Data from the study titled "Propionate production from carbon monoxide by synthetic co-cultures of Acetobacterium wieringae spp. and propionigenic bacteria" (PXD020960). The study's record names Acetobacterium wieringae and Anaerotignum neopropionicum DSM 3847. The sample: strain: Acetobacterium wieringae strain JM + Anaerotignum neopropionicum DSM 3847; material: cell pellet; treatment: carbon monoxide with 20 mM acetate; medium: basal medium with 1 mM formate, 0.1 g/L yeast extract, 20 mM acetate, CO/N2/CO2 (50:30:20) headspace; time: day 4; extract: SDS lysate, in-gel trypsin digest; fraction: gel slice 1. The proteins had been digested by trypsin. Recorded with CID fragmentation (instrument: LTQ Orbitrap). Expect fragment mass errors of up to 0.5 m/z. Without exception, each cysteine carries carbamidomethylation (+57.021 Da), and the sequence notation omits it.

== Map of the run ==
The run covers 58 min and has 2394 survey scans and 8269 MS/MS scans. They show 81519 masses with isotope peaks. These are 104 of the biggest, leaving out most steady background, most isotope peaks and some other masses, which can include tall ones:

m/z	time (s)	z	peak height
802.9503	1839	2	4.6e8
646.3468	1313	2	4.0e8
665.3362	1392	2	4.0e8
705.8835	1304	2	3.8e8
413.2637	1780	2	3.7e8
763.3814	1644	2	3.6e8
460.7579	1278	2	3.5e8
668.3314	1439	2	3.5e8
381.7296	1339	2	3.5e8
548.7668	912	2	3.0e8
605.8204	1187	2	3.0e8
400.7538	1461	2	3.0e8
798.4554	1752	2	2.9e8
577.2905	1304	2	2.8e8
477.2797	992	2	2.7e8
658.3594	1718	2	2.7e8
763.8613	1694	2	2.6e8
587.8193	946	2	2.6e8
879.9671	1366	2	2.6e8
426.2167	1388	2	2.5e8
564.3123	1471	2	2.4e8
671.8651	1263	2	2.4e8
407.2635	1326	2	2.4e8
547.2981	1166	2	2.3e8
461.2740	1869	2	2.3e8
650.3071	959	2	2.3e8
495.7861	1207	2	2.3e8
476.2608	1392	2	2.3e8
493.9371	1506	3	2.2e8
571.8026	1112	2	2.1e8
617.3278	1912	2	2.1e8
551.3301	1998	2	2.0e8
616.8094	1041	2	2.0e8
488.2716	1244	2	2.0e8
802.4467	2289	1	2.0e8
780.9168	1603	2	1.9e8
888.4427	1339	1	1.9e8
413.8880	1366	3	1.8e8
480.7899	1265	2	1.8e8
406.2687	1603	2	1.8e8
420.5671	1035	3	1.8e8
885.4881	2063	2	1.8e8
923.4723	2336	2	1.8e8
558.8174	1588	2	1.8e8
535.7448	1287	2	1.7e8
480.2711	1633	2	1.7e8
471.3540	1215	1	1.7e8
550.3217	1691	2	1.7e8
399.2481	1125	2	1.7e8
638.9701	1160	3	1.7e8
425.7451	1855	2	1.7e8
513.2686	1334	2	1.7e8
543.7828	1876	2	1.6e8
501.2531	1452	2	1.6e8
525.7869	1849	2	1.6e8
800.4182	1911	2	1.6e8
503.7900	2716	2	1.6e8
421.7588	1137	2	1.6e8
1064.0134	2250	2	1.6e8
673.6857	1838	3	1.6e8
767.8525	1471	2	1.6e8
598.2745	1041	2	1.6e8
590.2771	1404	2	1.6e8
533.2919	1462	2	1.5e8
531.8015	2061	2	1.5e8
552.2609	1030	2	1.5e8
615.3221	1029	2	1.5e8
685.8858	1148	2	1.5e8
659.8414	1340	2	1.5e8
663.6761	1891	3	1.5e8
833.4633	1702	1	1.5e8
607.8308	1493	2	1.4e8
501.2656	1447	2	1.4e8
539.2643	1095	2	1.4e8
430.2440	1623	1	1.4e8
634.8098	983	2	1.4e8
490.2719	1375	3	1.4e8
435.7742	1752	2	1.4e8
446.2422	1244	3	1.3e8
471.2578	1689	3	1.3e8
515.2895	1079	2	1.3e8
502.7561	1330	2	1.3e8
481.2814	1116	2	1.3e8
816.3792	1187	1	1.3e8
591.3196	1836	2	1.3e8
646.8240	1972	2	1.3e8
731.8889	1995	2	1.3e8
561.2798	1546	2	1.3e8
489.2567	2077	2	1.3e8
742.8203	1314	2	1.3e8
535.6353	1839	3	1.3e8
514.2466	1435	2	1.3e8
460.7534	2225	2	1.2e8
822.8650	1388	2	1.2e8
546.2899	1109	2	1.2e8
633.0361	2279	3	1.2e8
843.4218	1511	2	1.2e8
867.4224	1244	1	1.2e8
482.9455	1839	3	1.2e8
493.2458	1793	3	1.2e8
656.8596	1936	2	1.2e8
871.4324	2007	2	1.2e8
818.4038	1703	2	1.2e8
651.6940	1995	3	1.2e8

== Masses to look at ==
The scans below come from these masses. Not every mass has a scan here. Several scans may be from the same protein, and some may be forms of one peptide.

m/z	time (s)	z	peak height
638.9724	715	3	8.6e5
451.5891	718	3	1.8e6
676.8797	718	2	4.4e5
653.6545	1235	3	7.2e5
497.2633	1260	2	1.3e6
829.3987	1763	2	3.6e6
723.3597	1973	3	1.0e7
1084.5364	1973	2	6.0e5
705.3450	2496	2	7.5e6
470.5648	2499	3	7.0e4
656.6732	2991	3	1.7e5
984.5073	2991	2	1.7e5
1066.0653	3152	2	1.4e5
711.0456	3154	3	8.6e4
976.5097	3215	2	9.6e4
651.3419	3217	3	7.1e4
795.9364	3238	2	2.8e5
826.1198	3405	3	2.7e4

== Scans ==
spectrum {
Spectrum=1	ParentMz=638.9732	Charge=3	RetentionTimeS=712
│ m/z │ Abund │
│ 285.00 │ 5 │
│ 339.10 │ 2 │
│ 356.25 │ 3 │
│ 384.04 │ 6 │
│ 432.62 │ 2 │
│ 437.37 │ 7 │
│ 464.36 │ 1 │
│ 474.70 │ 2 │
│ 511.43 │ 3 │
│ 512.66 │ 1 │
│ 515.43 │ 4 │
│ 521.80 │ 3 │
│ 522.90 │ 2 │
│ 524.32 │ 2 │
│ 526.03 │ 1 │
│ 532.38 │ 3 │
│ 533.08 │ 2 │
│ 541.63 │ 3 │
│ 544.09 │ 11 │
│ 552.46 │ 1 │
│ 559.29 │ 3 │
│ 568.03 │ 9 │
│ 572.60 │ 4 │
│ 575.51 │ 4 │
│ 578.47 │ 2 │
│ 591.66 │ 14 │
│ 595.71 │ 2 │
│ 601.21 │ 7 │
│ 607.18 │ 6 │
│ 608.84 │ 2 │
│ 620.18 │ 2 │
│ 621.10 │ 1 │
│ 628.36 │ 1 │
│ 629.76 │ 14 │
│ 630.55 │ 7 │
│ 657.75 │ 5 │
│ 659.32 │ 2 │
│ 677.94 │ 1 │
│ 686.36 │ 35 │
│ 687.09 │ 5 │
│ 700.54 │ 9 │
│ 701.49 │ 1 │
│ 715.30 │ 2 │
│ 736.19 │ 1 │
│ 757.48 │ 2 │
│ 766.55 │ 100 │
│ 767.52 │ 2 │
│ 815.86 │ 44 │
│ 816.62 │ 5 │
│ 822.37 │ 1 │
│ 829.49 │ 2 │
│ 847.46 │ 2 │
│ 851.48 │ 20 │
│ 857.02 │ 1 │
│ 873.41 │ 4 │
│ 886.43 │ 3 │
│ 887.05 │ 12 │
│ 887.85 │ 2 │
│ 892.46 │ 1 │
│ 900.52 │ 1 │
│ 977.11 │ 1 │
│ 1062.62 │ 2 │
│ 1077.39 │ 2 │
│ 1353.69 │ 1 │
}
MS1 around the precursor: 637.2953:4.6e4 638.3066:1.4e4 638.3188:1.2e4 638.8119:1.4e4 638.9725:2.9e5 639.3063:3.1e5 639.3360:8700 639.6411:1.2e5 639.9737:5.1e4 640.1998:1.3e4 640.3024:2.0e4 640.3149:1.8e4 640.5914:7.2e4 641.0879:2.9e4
Shortlist:
1) AAAAVCGGGGGGRPNMAQAGGK	firm
Ions assigned: 285.00 = b4, 384.04 = b5, 437.37 = y9^2, 511.43 = y17^3, 515.43 = y10^2, 521.80 = b13^2, 544.09 = b6, 568.03 = y19^3, 591.66 = y20^3 or y13-H2O^2, 601.21 = b7, 629.76 = y14^2, 657.75 = y15^2, 686.36 = y16^2, 766.55 = y17^2, 815.86 = y18^2, 847.46 = b20-H2O^2, 851.48 = y19^2, 873.41 = y9, 886.43 = b12, 887.05 = y20^2

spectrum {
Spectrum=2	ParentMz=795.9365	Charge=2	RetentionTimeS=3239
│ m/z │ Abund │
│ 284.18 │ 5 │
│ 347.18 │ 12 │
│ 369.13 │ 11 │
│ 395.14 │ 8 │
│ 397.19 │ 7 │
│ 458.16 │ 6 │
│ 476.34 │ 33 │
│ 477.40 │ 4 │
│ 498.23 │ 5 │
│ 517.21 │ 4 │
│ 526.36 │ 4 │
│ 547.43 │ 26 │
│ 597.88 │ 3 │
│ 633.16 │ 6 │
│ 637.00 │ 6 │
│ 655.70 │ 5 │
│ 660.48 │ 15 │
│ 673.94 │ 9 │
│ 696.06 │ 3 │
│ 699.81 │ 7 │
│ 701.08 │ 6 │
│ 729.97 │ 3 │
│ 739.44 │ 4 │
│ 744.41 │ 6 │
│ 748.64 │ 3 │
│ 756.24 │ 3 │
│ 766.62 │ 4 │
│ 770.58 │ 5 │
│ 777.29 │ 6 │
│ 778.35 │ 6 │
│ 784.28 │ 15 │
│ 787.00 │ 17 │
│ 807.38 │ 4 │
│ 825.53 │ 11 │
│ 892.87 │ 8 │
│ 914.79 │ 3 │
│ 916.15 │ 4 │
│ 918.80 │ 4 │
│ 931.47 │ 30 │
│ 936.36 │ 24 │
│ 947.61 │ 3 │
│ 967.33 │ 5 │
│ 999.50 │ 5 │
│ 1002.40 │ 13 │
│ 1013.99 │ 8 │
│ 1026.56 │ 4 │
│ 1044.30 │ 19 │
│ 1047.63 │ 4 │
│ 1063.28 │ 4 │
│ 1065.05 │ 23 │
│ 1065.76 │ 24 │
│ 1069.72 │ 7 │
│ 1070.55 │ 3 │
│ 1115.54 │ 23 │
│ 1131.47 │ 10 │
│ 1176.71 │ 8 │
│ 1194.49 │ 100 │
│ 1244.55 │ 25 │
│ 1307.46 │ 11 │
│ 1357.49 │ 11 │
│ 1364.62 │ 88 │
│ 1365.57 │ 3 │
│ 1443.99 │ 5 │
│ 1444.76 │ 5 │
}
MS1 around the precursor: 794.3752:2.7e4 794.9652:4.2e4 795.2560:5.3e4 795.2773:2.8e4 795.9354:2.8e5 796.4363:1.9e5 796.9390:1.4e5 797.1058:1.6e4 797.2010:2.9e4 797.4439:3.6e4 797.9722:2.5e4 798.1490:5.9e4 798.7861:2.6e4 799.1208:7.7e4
Shortlist:
1) LLGIEEEFLAELSK	firm
Ions assigned: 284.18 = b3, 347.18 = y3, 369.13 = a4, 397.19 = b4, 458.16 = y4-H2O, 476.34 = y4, 477.40 = y4 M+1, 498.23 = a5, 526.36 = b5, 547.43 = y5, 597.88 = y10^2, 660.48 = y6, 673.94 = y12-H2O^2, 739.44 = y13^2, 784.28 = b7, 787.00 = precursor-H2O^2, 807.38 = y7, 931.47 = b8, 936.36 = y8, 1026.56 = b9-H2O, 1044.30 = b9, 1065.76 = y9, 1115.54 = b10, 1194.49 = y10, 1244.55 = b11, 1307.46 = y11, 1357.49 = b12, 1364.62 = y12, 1365.57 = y12 M+1

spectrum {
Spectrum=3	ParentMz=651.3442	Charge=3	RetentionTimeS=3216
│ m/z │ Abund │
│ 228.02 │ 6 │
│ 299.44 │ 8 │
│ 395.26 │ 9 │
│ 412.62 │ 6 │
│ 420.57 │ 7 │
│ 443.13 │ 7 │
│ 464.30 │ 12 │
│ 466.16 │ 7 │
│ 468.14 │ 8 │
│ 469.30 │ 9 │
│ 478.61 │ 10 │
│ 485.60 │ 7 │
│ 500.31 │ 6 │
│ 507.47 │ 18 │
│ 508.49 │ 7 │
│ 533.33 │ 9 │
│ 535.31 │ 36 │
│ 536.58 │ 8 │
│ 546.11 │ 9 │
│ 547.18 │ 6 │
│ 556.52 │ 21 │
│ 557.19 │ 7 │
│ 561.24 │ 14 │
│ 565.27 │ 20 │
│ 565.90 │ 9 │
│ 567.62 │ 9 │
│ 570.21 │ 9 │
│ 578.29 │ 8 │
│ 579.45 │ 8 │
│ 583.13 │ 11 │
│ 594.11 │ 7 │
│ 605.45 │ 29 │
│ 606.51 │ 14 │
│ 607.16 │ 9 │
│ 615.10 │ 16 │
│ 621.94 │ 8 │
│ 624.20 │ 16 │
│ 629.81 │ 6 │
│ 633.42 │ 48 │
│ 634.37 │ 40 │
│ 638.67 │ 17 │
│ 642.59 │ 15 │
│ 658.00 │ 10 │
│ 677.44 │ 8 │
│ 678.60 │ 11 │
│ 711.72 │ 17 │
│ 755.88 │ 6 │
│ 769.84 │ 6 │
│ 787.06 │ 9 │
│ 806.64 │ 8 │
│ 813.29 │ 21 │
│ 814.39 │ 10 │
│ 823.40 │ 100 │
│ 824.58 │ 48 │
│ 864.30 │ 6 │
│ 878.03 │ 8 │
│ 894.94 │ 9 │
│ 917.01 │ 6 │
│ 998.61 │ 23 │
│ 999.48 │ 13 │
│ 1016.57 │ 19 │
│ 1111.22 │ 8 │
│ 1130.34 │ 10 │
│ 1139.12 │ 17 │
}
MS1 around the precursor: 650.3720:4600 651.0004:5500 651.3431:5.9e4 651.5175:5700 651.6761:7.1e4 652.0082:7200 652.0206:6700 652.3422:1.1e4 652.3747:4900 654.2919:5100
Shortlist:
1) MATILQGVDSIFDVDTVK	good
Ions assigned: 556.52 = b11-H2O^2, 561.24 = y5, 565.27 = b11^2, 570.21 = y10^2, 629.81 = b12-H2O^2, 711.72 = y13^2, 823.40 = y7, 824.58 = y7 M+1, 1016.57 = b10

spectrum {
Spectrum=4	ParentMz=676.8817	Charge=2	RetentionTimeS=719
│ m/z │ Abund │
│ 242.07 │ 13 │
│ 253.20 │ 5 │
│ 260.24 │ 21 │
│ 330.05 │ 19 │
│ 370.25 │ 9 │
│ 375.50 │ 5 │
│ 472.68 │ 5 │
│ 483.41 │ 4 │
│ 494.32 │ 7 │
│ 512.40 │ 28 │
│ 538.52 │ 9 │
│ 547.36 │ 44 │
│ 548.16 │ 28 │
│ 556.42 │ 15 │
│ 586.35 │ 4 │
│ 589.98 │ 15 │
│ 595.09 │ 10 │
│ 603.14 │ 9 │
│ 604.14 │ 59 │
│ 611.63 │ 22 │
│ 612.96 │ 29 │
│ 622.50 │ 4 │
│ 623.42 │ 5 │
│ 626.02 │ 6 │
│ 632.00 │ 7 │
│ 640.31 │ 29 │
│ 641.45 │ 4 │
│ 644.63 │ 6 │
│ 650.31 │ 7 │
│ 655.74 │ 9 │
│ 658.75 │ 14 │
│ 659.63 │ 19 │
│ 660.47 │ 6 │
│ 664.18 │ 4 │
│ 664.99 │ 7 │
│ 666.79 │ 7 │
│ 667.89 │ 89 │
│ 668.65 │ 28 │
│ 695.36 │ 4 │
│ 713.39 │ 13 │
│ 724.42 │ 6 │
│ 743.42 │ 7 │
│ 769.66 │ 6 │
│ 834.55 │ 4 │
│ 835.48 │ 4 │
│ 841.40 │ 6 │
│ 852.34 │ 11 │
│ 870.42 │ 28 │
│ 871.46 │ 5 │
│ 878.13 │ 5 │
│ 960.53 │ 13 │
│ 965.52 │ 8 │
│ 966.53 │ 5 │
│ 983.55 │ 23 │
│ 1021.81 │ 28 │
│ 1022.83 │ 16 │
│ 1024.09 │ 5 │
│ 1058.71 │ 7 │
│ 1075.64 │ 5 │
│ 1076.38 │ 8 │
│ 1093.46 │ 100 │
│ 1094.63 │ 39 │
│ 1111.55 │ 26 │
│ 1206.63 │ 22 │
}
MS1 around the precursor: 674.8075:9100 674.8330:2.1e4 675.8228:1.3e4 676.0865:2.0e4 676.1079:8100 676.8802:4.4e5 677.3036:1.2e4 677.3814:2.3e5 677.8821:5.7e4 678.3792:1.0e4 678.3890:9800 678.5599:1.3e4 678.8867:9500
Shortlist:
1) IQQLTEKHDIK	firm
Ions assigned: 242.07 = b2, 260.24 = y2, 370.25 = b3, 494.32 = y4-H2O, 512.40 = y4, 547.36 = b9^2 or y9-H2O^2, 556.42 = y9^2, 604.14 = b10^2, 640.31 = y5, 641.45 = y5 M+1, 667.89 = precursor-H2O^2, 695.36 = b6-H2O, 713.39 = b6, 841.40 = b7, 852.34 = y7-H2O, 870.42 = y7, 871.46 = y7 M+1, 960.53 = b8-H2O, 965.52 = y8-H2O, 983.55 = y8, 1075.64 = b9-H2O, 1093.46 = b9, 1094.63 = b9 M+1, 1111.55 = y9, 1206.63 = b10

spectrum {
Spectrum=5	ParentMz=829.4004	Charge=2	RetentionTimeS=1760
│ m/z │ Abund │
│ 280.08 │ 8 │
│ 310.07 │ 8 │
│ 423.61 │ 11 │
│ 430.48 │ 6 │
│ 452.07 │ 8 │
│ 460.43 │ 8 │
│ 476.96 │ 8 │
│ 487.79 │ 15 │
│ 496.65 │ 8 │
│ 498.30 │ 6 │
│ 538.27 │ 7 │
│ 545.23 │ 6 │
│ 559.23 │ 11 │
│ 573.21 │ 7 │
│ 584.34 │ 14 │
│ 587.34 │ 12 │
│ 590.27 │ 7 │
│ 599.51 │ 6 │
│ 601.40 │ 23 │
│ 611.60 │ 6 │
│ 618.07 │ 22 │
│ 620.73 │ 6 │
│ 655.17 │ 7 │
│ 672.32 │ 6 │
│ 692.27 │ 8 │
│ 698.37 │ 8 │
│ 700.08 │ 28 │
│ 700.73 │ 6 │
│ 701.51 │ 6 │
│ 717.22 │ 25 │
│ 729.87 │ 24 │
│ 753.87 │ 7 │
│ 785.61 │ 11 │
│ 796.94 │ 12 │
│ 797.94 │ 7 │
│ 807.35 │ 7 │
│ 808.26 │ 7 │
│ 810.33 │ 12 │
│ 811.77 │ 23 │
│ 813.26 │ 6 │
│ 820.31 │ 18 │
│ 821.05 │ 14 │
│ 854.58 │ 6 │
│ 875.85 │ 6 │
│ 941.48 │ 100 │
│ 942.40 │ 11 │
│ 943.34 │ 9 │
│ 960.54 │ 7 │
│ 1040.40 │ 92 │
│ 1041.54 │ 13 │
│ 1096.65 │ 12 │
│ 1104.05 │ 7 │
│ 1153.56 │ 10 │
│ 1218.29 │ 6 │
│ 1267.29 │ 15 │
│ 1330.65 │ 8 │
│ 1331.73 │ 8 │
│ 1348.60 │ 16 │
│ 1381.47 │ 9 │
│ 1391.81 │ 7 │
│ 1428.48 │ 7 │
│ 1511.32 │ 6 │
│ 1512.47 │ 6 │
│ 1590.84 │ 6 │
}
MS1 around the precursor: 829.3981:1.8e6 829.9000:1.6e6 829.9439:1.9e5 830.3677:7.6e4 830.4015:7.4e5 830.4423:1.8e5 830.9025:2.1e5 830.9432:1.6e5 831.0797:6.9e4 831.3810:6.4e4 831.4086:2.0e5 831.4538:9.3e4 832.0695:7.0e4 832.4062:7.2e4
Shortlist:
1) LYNNLVDQCDLYK	firm
Ions assigned: 310.07 = y2, 538.27 = y4, 590.27 = a5, 601.40 = b5-NH3, 618.07 = b5, 698.37 = y5, 717.22 = b6, 820.31 = precursor-H2O^2, 941.48 = y7, 960.54 = b8, 1040.40 = y8, 1041.54 = y8 M+1, 1153.56 = y9, 1330.65 = b11-H2O, 1348.60 = b11, 1381.47 = y11

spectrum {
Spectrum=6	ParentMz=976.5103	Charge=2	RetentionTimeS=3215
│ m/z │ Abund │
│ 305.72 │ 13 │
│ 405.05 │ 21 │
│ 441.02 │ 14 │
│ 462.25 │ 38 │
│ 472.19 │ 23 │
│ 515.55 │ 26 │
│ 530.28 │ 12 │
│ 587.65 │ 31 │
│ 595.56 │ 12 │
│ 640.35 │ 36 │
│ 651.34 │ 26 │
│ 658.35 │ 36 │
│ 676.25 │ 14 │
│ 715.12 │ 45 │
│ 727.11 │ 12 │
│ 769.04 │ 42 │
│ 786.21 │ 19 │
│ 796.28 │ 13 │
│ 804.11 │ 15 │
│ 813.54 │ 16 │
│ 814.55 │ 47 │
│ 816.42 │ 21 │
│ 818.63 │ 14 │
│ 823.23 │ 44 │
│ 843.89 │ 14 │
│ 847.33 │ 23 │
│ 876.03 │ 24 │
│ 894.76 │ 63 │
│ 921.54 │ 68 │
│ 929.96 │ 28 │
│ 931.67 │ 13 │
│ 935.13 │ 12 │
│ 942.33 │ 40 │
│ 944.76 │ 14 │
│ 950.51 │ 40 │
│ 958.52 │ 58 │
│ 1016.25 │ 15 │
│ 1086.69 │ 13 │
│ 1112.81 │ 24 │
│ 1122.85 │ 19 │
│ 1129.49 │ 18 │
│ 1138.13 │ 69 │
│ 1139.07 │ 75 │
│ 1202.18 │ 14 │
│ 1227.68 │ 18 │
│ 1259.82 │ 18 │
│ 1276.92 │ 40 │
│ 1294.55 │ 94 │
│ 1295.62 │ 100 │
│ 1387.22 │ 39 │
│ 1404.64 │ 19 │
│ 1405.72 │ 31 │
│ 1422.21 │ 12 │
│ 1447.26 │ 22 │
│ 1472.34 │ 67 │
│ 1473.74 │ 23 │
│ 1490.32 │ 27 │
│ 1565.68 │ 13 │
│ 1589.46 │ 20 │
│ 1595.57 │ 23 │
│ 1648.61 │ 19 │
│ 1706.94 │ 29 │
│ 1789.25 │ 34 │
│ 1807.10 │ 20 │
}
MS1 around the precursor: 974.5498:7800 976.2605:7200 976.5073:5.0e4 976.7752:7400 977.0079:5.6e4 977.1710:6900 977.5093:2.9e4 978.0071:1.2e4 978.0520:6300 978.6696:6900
Shortlist:
1) MATILQGVDSIFDVDTVK	firm
Ions assigned: 462.25 = y4, 530.28 = b5, 640.35 = b6-H2O, 658.35 = b6, 676.25 = y6, 715.12 = b7, 796.28 = b8-H2O, 814.55 = b8, 823.23 = y7, 1016.25 = b10, 1129.49 = b11, 1294.55 = y12, 1404.64 = y13-H2O, 1473.74 = b14-NH3, 1706.94 = b16

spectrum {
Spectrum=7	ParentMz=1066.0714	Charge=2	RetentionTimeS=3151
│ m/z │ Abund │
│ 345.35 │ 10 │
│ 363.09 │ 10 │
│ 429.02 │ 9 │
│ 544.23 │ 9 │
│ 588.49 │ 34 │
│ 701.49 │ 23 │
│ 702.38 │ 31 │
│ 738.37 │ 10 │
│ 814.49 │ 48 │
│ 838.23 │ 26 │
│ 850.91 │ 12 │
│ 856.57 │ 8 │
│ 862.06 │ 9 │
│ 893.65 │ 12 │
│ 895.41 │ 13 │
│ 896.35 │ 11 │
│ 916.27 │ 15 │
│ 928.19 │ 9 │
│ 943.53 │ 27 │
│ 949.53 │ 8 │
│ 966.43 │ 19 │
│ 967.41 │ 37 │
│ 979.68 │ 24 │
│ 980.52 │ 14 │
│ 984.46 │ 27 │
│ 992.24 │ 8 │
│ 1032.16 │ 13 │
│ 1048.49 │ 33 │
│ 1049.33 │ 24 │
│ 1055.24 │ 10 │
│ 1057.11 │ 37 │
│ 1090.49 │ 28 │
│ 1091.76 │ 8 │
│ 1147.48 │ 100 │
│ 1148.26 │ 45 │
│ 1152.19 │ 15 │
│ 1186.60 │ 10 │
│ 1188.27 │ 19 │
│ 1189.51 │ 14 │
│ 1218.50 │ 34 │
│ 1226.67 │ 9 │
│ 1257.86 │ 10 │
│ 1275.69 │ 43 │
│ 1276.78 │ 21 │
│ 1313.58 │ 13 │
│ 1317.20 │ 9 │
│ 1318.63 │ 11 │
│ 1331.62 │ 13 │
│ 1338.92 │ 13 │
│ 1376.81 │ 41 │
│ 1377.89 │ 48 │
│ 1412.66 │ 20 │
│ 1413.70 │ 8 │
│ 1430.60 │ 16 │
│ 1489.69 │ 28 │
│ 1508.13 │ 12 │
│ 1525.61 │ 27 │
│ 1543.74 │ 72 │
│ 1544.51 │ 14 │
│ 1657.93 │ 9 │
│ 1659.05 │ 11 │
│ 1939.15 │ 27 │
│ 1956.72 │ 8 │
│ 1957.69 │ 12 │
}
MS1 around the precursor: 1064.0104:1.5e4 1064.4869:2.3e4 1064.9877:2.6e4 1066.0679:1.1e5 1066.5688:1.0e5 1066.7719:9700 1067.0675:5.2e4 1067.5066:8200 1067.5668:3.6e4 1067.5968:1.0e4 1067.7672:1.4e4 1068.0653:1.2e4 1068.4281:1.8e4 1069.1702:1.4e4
Shortlist:
1) VLNEWLTGAGFEIINEGIR	good
Ions assigned: 345.35 = y3, 588.49 = y5, 701.49 = y6, 738.37 = b6-NH3, 814.49 = y7, 838.23 = b7-H2O or y15^2, 856.57 = b7, 895.41 = b8-H2O, 943.53 = y8, 966.43 = b9-H2O, 967.41 = b9-NH3, 984.46 = b9, 1057.11 = precursor-H2O^2, 1090.49 = y9, 1147.48 = y10, 1218.50 = y11, 1275.69 = y12, 1276.78 = y12 M+1, 1376.81 = y13, 1412.66 = b13-H2O, 1430.60 = b13, 1489.69 = y14, 1543.74 = b14, 1657.93 = b15

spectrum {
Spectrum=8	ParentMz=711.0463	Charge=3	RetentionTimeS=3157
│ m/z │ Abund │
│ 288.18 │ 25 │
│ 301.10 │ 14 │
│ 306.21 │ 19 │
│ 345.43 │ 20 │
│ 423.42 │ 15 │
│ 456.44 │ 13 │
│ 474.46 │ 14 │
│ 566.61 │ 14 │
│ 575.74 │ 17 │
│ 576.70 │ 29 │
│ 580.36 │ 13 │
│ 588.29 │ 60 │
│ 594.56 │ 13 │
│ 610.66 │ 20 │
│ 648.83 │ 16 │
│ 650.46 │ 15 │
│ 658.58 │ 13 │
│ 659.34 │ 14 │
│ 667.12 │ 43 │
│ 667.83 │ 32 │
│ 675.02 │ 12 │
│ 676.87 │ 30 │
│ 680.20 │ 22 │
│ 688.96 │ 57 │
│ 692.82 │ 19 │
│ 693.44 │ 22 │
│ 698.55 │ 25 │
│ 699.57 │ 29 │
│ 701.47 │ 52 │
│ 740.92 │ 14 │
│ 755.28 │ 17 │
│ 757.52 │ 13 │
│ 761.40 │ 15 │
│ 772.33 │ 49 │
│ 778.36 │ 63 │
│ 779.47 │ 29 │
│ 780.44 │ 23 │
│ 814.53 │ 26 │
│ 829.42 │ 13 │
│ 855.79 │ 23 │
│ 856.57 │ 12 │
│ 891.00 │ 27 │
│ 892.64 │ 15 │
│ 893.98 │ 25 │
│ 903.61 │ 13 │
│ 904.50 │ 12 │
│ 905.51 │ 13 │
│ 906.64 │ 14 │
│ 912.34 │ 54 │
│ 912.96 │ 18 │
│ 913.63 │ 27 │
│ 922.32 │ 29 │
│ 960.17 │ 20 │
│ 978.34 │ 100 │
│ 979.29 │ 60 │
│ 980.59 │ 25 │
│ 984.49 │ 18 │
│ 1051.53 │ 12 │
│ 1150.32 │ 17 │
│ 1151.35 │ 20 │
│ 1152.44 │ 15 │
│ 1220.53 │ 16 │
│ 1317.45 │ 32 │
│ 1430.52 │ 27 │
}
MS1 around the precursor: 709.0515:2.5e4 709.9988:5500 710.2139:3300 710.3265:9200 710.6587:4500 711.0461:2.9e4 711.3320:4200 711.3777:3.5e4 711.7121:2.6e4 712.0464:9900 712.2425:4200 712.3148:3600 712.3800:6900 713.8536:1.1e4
The same neutral mass as scan 7, at another charge and at about the same time. The peaks in common include scan 7's b9, b13, y3, y5, y6 and y7.
Shortlist:
1) VLNEWLTGAGFEIINEGIR	firm
Ions assigned: 288.18 = y2, 345.43 = y3, 474.46 = y4, 588.29 = y5, 650.46 = b12-H2O^2, 659.34 = b12^2, 688.96 = y13^2, 701.47 = y6, 755.28 = b6, 772.33 = b14^2, 814.53 = y7, 829.42 = b15^2 or y15-H2O^2, 893.98 = b16^2 or y16-H2O^2, 913.63 = b8 or b17-H2O^2, 922.32 = b17^2, 960.17 = y17^2, 984.49 = b9, 1317.45 = b12, 1430.52 = b13

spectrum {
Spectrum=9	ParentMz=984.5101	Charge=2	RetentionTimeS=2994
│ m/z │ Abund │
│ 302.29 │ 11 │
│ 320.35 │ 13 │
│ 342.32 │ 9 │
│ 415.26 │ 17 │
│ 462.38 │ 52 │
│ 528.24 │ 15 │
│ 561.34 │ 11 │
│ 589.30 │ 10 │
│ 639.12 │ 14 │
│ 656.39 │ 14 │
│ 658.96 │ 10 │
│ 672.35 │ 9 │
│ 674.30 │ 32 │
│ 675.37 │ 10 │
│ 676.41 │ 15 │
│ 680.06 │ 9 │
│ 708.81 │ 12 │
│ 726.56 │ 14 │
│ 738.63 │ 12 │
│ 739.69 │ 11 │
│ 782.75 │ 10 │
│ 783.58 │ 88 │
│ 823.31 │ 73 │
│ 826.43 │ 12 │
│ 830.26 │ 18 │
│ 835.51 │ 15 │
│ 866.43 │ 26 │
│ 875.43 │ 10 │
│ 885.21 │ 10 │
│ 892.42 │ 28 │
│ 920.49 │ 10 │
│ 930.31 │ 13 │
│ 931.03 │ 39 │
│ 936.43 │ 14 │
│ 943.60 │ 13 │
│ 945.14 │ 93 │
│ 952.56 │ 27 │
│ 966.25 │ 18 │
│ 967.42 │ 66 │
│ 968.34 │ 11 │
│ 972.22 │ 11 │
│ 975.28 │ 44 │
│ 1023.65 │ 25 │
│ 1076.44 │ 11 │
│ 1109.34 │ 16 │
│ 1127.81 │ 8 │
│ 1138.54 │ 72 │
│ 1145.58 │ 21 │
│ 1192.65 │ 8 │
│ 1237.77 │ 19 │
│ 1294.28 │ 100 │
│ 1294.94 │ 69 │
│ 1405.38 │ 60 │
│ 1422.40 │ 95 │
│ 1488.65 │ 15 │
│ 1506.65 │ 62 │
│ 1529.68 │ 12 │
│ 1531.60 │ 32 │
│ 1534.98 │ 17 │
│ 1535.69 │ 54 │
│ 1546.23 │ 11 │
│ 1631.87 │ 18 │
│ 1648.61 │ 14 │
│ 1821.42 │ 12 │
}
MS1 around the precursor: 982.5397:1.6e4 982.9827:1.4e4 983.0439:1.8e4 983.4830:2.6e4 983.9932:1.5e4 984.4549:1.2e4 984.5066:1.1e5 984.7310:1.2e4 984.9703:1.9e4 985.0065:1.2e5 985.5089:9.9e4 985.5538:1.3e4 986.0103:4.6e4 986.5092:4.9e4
Against scan 6, this peptide measures about 16.00 Da heavier. The peaks in common include that scan's y4, y6, y7 and y12. Shifted by that mass: that scan's b6 to 674.30, b8 to 830.26, b11 to 1145.58.
Shortlist:
1) M(ox)ATILQGVDSIFDVDTVK	firm
Ions assigned: 415.26 = b4-H2O, 462.38 = y4, 528.24 = b5-H2O, 561.34 = y5, 656.39 = b6-H2O, 674.30 = b6, 675.37 = b6 M+1, 676.41 = y6, 823.31 = y7, 830.26 = b8, 875.43 = y16^2, 936.43 = y8, 975.28 = precursor-H2O^2, 1023.65 = y9, 1138.54 = y10, 1145.58 = b11, 1237.77 = y11, 1294.28 = y12, 1422.40 = y13, 1488.65 = b14-H2O, 1506.65 = b14, 1535.69 = y14, 1631.87 = y15-NH3, 1648.61 = y15

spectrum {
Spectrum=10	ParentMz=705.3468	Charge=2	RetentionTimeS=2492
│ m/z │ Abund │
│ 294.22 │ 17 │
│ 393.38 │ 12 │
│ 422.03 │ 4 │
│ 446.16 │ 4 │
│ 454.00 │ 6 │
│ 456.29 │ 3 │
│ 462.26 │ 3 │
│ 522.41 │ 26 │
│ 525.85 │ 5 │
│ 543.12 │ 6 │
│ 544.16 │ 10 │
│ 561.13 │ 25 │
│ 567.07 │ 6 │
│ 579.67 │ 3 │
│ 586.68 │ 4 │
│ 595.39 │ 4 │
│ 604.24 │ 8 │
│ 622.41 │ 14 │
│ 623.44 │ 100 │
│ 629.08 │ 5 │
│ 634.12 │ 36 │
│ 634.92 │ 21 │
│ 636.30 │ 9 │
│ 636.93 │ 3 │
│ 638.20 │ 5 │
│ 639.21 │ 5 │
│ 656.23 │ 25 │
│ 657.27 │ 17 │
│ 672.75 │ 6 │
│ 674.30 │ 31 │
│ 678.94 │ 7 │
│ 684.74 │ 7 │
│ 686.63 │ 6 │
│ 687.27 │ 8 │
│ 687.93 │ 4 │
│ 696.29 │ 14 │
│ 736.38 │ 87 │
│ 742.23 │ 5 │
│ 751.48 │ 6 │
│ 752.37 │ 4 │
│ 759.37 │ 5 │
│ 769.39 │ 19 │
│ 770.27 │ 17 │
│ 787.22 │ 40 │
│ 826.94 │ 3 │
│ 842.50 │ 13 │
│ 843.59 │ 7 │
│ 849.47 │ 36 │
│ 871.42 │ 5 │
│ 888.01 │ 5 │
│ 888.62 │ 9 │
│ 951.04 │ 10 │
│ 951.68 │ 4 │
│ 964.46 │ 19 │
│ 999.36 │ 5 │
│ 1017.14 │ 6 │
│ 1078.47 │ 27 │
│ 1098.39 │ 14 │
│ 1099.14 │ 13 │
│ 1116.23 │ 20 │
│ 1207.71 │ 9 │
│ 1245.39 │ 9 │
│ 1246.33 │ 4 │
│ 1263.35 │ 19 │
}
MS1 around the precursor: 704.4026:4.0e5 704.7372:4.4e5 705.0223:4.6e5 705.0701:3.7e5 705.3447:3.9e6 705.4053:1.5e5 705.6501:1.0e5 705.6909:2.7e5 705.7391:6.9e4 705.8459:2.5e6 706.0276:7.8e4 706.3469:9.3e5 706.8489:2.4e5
Shortlist:
1) SDENDLITEVFK	firm
Ions assigned: 294.22 = y2, 393.38 = y3, 446.16 = b4, 522.41 = y4, 543.12 = b5-H2O, 544.16 = b5-NH3, 561.13 = b5, 604.24 = y10^2, 623.44 = y5, 656.23 = b6-H2O, 674.30 = b6, 696.29 = precursor-H2O^2, 736.38 = y6, 759.37 = a7, 769.39 = b7-H2O, 787.22 = b7, 849.47 = y7, 871.42 = b8-NH3, 964.46 = y8, 999.36 = b9-H2O, 1078.47 = y9, 1098.39 = b10-H2O, 1116.23 = b10, 1207.71 = y10, 1245.39 = b11-H2O, 1246.33 = b11-H2O M+1, 1263.35 = b11

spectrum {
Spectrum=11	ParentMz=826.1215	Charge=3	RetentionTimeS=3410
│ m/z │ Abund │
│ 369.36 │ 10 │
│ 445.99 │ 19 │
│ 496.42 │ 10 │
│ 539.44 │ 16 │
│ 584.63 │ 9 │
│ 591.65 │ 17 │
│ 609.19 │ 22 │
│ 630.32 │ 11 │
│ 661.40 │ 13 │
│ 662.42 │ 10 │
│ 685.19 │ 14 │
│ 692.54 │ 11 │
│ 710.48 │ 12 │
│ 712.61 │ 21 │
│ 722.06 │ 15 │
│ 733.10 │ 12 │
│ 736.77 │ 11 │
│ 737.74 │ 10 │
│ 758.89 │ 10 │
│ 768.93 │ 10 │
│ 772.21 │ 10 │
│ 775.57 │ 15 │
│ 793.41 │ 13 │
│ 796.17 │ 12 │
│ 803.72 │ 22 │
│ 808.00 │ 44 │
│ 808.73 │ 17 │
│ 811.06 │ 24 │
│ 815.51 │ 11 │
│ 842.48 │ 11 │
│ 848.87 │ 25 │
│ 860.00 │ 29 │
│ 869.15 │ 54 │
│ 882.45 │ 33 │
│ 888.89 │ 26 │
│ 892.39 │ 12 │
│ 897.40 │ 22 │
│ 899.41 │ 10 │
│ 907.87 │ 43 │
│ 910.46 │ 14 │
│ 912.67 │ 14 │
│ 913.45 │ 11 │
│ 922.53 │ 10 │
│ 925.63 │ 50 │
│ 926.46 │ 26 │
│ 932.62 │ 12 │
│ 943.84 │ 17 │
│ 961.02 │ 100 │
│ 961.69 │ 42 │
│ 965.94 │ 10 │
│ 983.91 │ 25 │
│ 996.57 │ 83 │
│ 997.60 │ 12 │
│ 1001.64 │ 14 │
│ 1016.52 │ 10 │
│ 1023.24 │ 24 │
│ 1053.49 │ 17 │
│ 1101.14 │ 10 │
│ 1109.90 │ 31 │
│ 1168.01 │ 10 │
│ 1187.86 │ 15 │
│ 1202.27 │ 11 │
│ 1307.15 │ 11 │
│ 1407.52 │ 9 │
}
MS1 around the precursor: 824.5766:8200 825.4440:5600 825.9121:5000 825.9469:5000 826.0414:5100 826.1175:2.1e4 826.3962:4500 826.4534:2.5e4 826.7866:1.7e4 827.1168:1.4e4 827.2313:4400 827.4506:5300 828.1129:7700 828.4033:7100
Shortlist:
1) EELLAALAENQIVHGIIESAVEK	good
Ions assigned: 445.99 = y4, 591.65 = b11^2 or y11^2, 609.19 = b6-H2O, 768.93 = y14^2, 811.06 = b8, 842.48 = b16-H2O^2, 869.15 = y16^2, 907.87 = b17^2, 925.63 = y17^2, 961.02 = y18^2, 996.57 = y19^2, 1109.90 = y21^2

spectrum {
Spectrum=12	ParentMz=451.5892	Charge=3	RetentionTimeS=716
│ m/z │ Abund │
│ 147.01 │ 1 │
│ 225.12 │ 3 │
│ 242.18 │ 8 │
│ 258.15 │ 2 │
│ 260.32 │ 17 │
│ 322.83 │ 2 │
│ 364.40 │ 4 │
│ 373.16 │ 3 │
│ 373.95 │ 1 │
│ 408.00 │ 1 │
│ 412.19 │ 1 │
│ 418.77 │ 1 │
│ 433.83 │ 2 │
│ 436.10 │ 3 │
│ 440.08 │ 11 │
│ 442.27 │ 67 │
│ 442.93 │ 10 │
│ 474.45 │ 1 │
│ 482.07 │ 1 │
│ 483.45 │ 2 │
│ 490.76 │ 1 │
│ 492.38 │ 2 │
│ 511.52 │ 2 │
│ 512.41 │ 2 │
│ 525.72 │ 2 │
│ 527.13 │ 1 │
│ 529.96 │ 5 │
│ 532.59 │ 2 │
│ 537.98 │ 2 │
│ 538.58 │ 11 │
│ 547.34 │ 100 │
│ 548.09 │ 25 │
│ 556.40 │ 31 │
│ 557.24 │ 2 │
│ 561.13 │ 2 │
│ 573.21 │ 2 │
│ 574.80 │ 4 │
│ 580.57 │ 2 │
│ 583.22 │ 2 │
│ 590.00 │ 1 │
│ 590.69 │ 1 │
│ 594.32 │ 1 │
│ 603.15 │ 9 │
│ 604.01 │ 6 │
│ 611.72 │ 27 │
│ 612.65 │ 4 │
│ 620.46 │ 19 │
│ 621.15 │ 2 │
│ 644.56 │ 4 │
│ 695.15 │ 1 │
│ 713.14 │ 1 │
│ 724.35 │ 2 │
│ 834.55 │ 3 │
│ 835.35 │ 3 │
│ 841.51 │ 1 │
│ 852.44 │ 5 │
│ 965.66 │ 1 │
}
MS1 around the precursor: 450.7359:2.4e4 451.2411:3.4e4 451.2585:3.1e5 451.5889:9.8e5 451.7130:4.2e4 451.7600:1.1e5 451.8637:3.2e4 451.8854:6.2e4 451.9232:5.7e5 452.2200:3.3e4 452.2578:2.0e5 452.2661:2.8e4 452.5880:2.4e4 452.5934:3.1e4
Shortlist:
1) IQQLTEKHDIK	firm
Ions assigned: 225.12 = b2-NH3, 260.32 = y2, 436.10 = y7^2, 547.34 = b9^2, 556.40 = y9^2, 611.72 = y10-H2O^2 or y10-NH3^2, 620.46 = y10^2, 852.44 = y7-H2O

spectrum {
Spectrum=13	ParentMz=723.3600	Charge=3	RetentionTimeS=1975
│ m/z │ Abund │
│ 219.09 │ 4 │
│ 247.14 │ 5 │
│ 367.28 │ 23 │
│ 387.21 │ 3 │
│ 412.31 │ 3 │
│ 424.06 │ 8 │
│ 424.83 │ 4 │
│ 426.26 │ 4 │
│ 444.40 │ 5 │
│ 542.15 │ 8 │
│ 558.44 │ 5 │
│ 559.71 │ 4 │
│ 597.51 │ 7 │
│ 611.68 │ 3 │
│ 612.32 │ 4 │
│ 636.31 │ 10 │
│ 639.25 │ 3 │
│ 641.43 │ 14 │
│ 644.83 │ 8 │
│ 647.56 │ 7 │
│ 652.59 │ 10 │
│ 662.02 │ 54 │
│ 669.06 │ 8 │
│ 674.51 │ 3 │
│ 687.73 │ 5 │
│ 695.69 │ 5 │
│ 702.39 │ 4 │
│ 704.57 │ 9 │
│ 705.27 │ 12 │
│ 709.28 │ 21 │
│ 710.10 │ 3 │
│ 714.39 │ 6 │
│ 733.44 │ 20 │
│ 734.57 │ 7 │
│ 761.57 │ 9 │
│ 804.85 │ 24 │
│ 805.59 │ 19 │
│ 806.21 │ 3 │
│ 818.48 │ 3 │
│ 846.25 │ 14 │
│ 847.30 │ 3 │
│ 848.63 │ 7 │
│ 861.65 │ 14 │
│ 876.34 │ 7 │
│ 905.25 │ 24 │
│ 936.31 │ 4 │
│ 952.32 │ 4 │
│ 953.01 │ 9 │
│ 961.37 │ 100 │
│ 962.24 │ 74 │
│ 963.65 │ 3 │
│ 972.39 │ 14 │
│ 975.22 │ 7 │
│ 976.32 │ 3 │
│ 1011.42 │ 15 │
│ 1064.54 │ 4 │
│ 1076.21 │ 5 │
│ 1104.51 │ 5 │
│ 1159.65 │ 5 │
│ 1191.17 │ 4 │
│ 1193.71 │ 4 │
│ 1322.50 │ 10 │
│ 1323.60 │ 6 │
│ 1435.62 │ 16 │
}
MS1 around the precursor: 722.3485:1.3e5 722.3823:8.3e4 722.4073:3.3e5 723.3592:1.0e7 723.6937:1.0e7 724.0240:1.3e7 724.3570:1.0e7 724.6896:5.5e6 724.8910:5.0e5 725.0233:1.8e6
Shortlist:
1) FVLSLSCEKEELPECVTK	firm
Ions assigned: 219.09 = a2, 247.14 = b2, 367.28 = y6^2, 424.06 = y7^2, 542.15 = b5-H2O, 636.31 = y5, 641.43 = y16^3, 652.59 = b11-H2O^2, 662.02 = b11^2, 709.28 = b12-H2O^2, 733.44 = y6, 734.57 = y6 M+1, 761.57 = y12^2, 804.85 = y13^2, 846.25 = y7, 847.30 = y7 M+1, 861.65 = y14^2, 905.25 = y15^2, 936.31 = b8, 961.37 = y16^2 or b16^2, 975.22 = y8, 976.32 = y8 M+1, 1011.42 = b17^2 or y17^2, 1064.54 = b9, 1104.51 = y9, 1322.50 = b11, 1323.60 = b11 M+1, 1435.62 = b12

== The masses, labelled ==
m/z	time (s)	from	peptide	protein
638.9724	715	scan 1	AAAAVCGGGGGGRPNMAQAGGK	Alanine--tRNA ligase (A0A136WHM0)
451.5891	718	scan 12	IQQLTEKHDIK	Twitching motility protein PilT (A0A5D0WIJ7)
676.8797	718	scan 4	IQQLTEKHDIK	Twitching motility protein PilT (A0A5D0WIJ7)
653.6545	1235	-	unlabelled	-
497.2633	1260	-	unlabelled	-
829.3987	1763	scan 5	LYNNLVDQCDLYK	norV
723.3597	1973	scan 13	FVLSLSCEKEELPECVTK	Twitching motility protein PilT (A0A5D0WIJ7)
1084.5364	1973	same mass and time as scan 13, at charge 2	FVLSLSCEKEELPECVTK	Twitching motility protein PilT (A0A5D0WIJ7)
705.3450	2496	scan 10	SDENDLITEVFK	norV
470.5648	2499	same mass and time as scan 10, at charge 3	SDENDLITEVFK	norV
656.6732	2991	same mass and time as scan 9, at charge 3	M(ox)ATILQGVDSIFDVDTVK	Alanine--tRNA ligase (A0A136WHM0)
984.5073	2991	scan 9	M(ox)ATILQGVDSIFDVDTVK	Alanine--tRNA ligase (A0A136WHM0)
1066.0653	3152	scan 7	VLNEWLTGAGFEIINEGIR	norV
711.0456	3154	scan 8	VLNEWLTGAGFEIINEGIR	norV
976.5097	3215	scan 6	MATILQGVDSIFDVDTVK	Alanine--tRNA ligase (A0A136WHM0)
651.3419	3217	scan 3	MATILQGVDSIFDVDTVK	Alanine--tRNA ligase (A0A136WHM0)
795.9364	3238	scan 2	LLGIEEEFLAELSK	Alanine--tRNA ligase (A0A136WHM0)
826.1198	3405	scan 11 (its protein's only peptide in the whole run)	EELLAALAENQIVHGIIESAVEK	DUF342 domain-containing protein (A0A5D0WNQ3) (rests on one peptide)

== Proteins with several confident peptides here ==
- Scans 1, 2, 3, 6 and 9: 3 peptides of Alanine--tRNA ligase (alaS_1, A0A136WHM0, Anaerotignum neopropionicum). These scans cover residues 232-249, 315-328 and 838-859 of its 880 residues.
- Scans 4, 12 and 13: 2 peptides of Twitching motility protein PilT (FXB42_14000, A0A5D0WIJ7). These scans cover residues 106-134 of its 136 residues.
- Scans 5, 7, 8 and 10: 3 peptides of Anaerobic nitric oxide reductase flavorubredoxin (norV, A0A1F2PKM5). These scans cover residues 176-188, 292-303 and 354-372 of its 395 residues.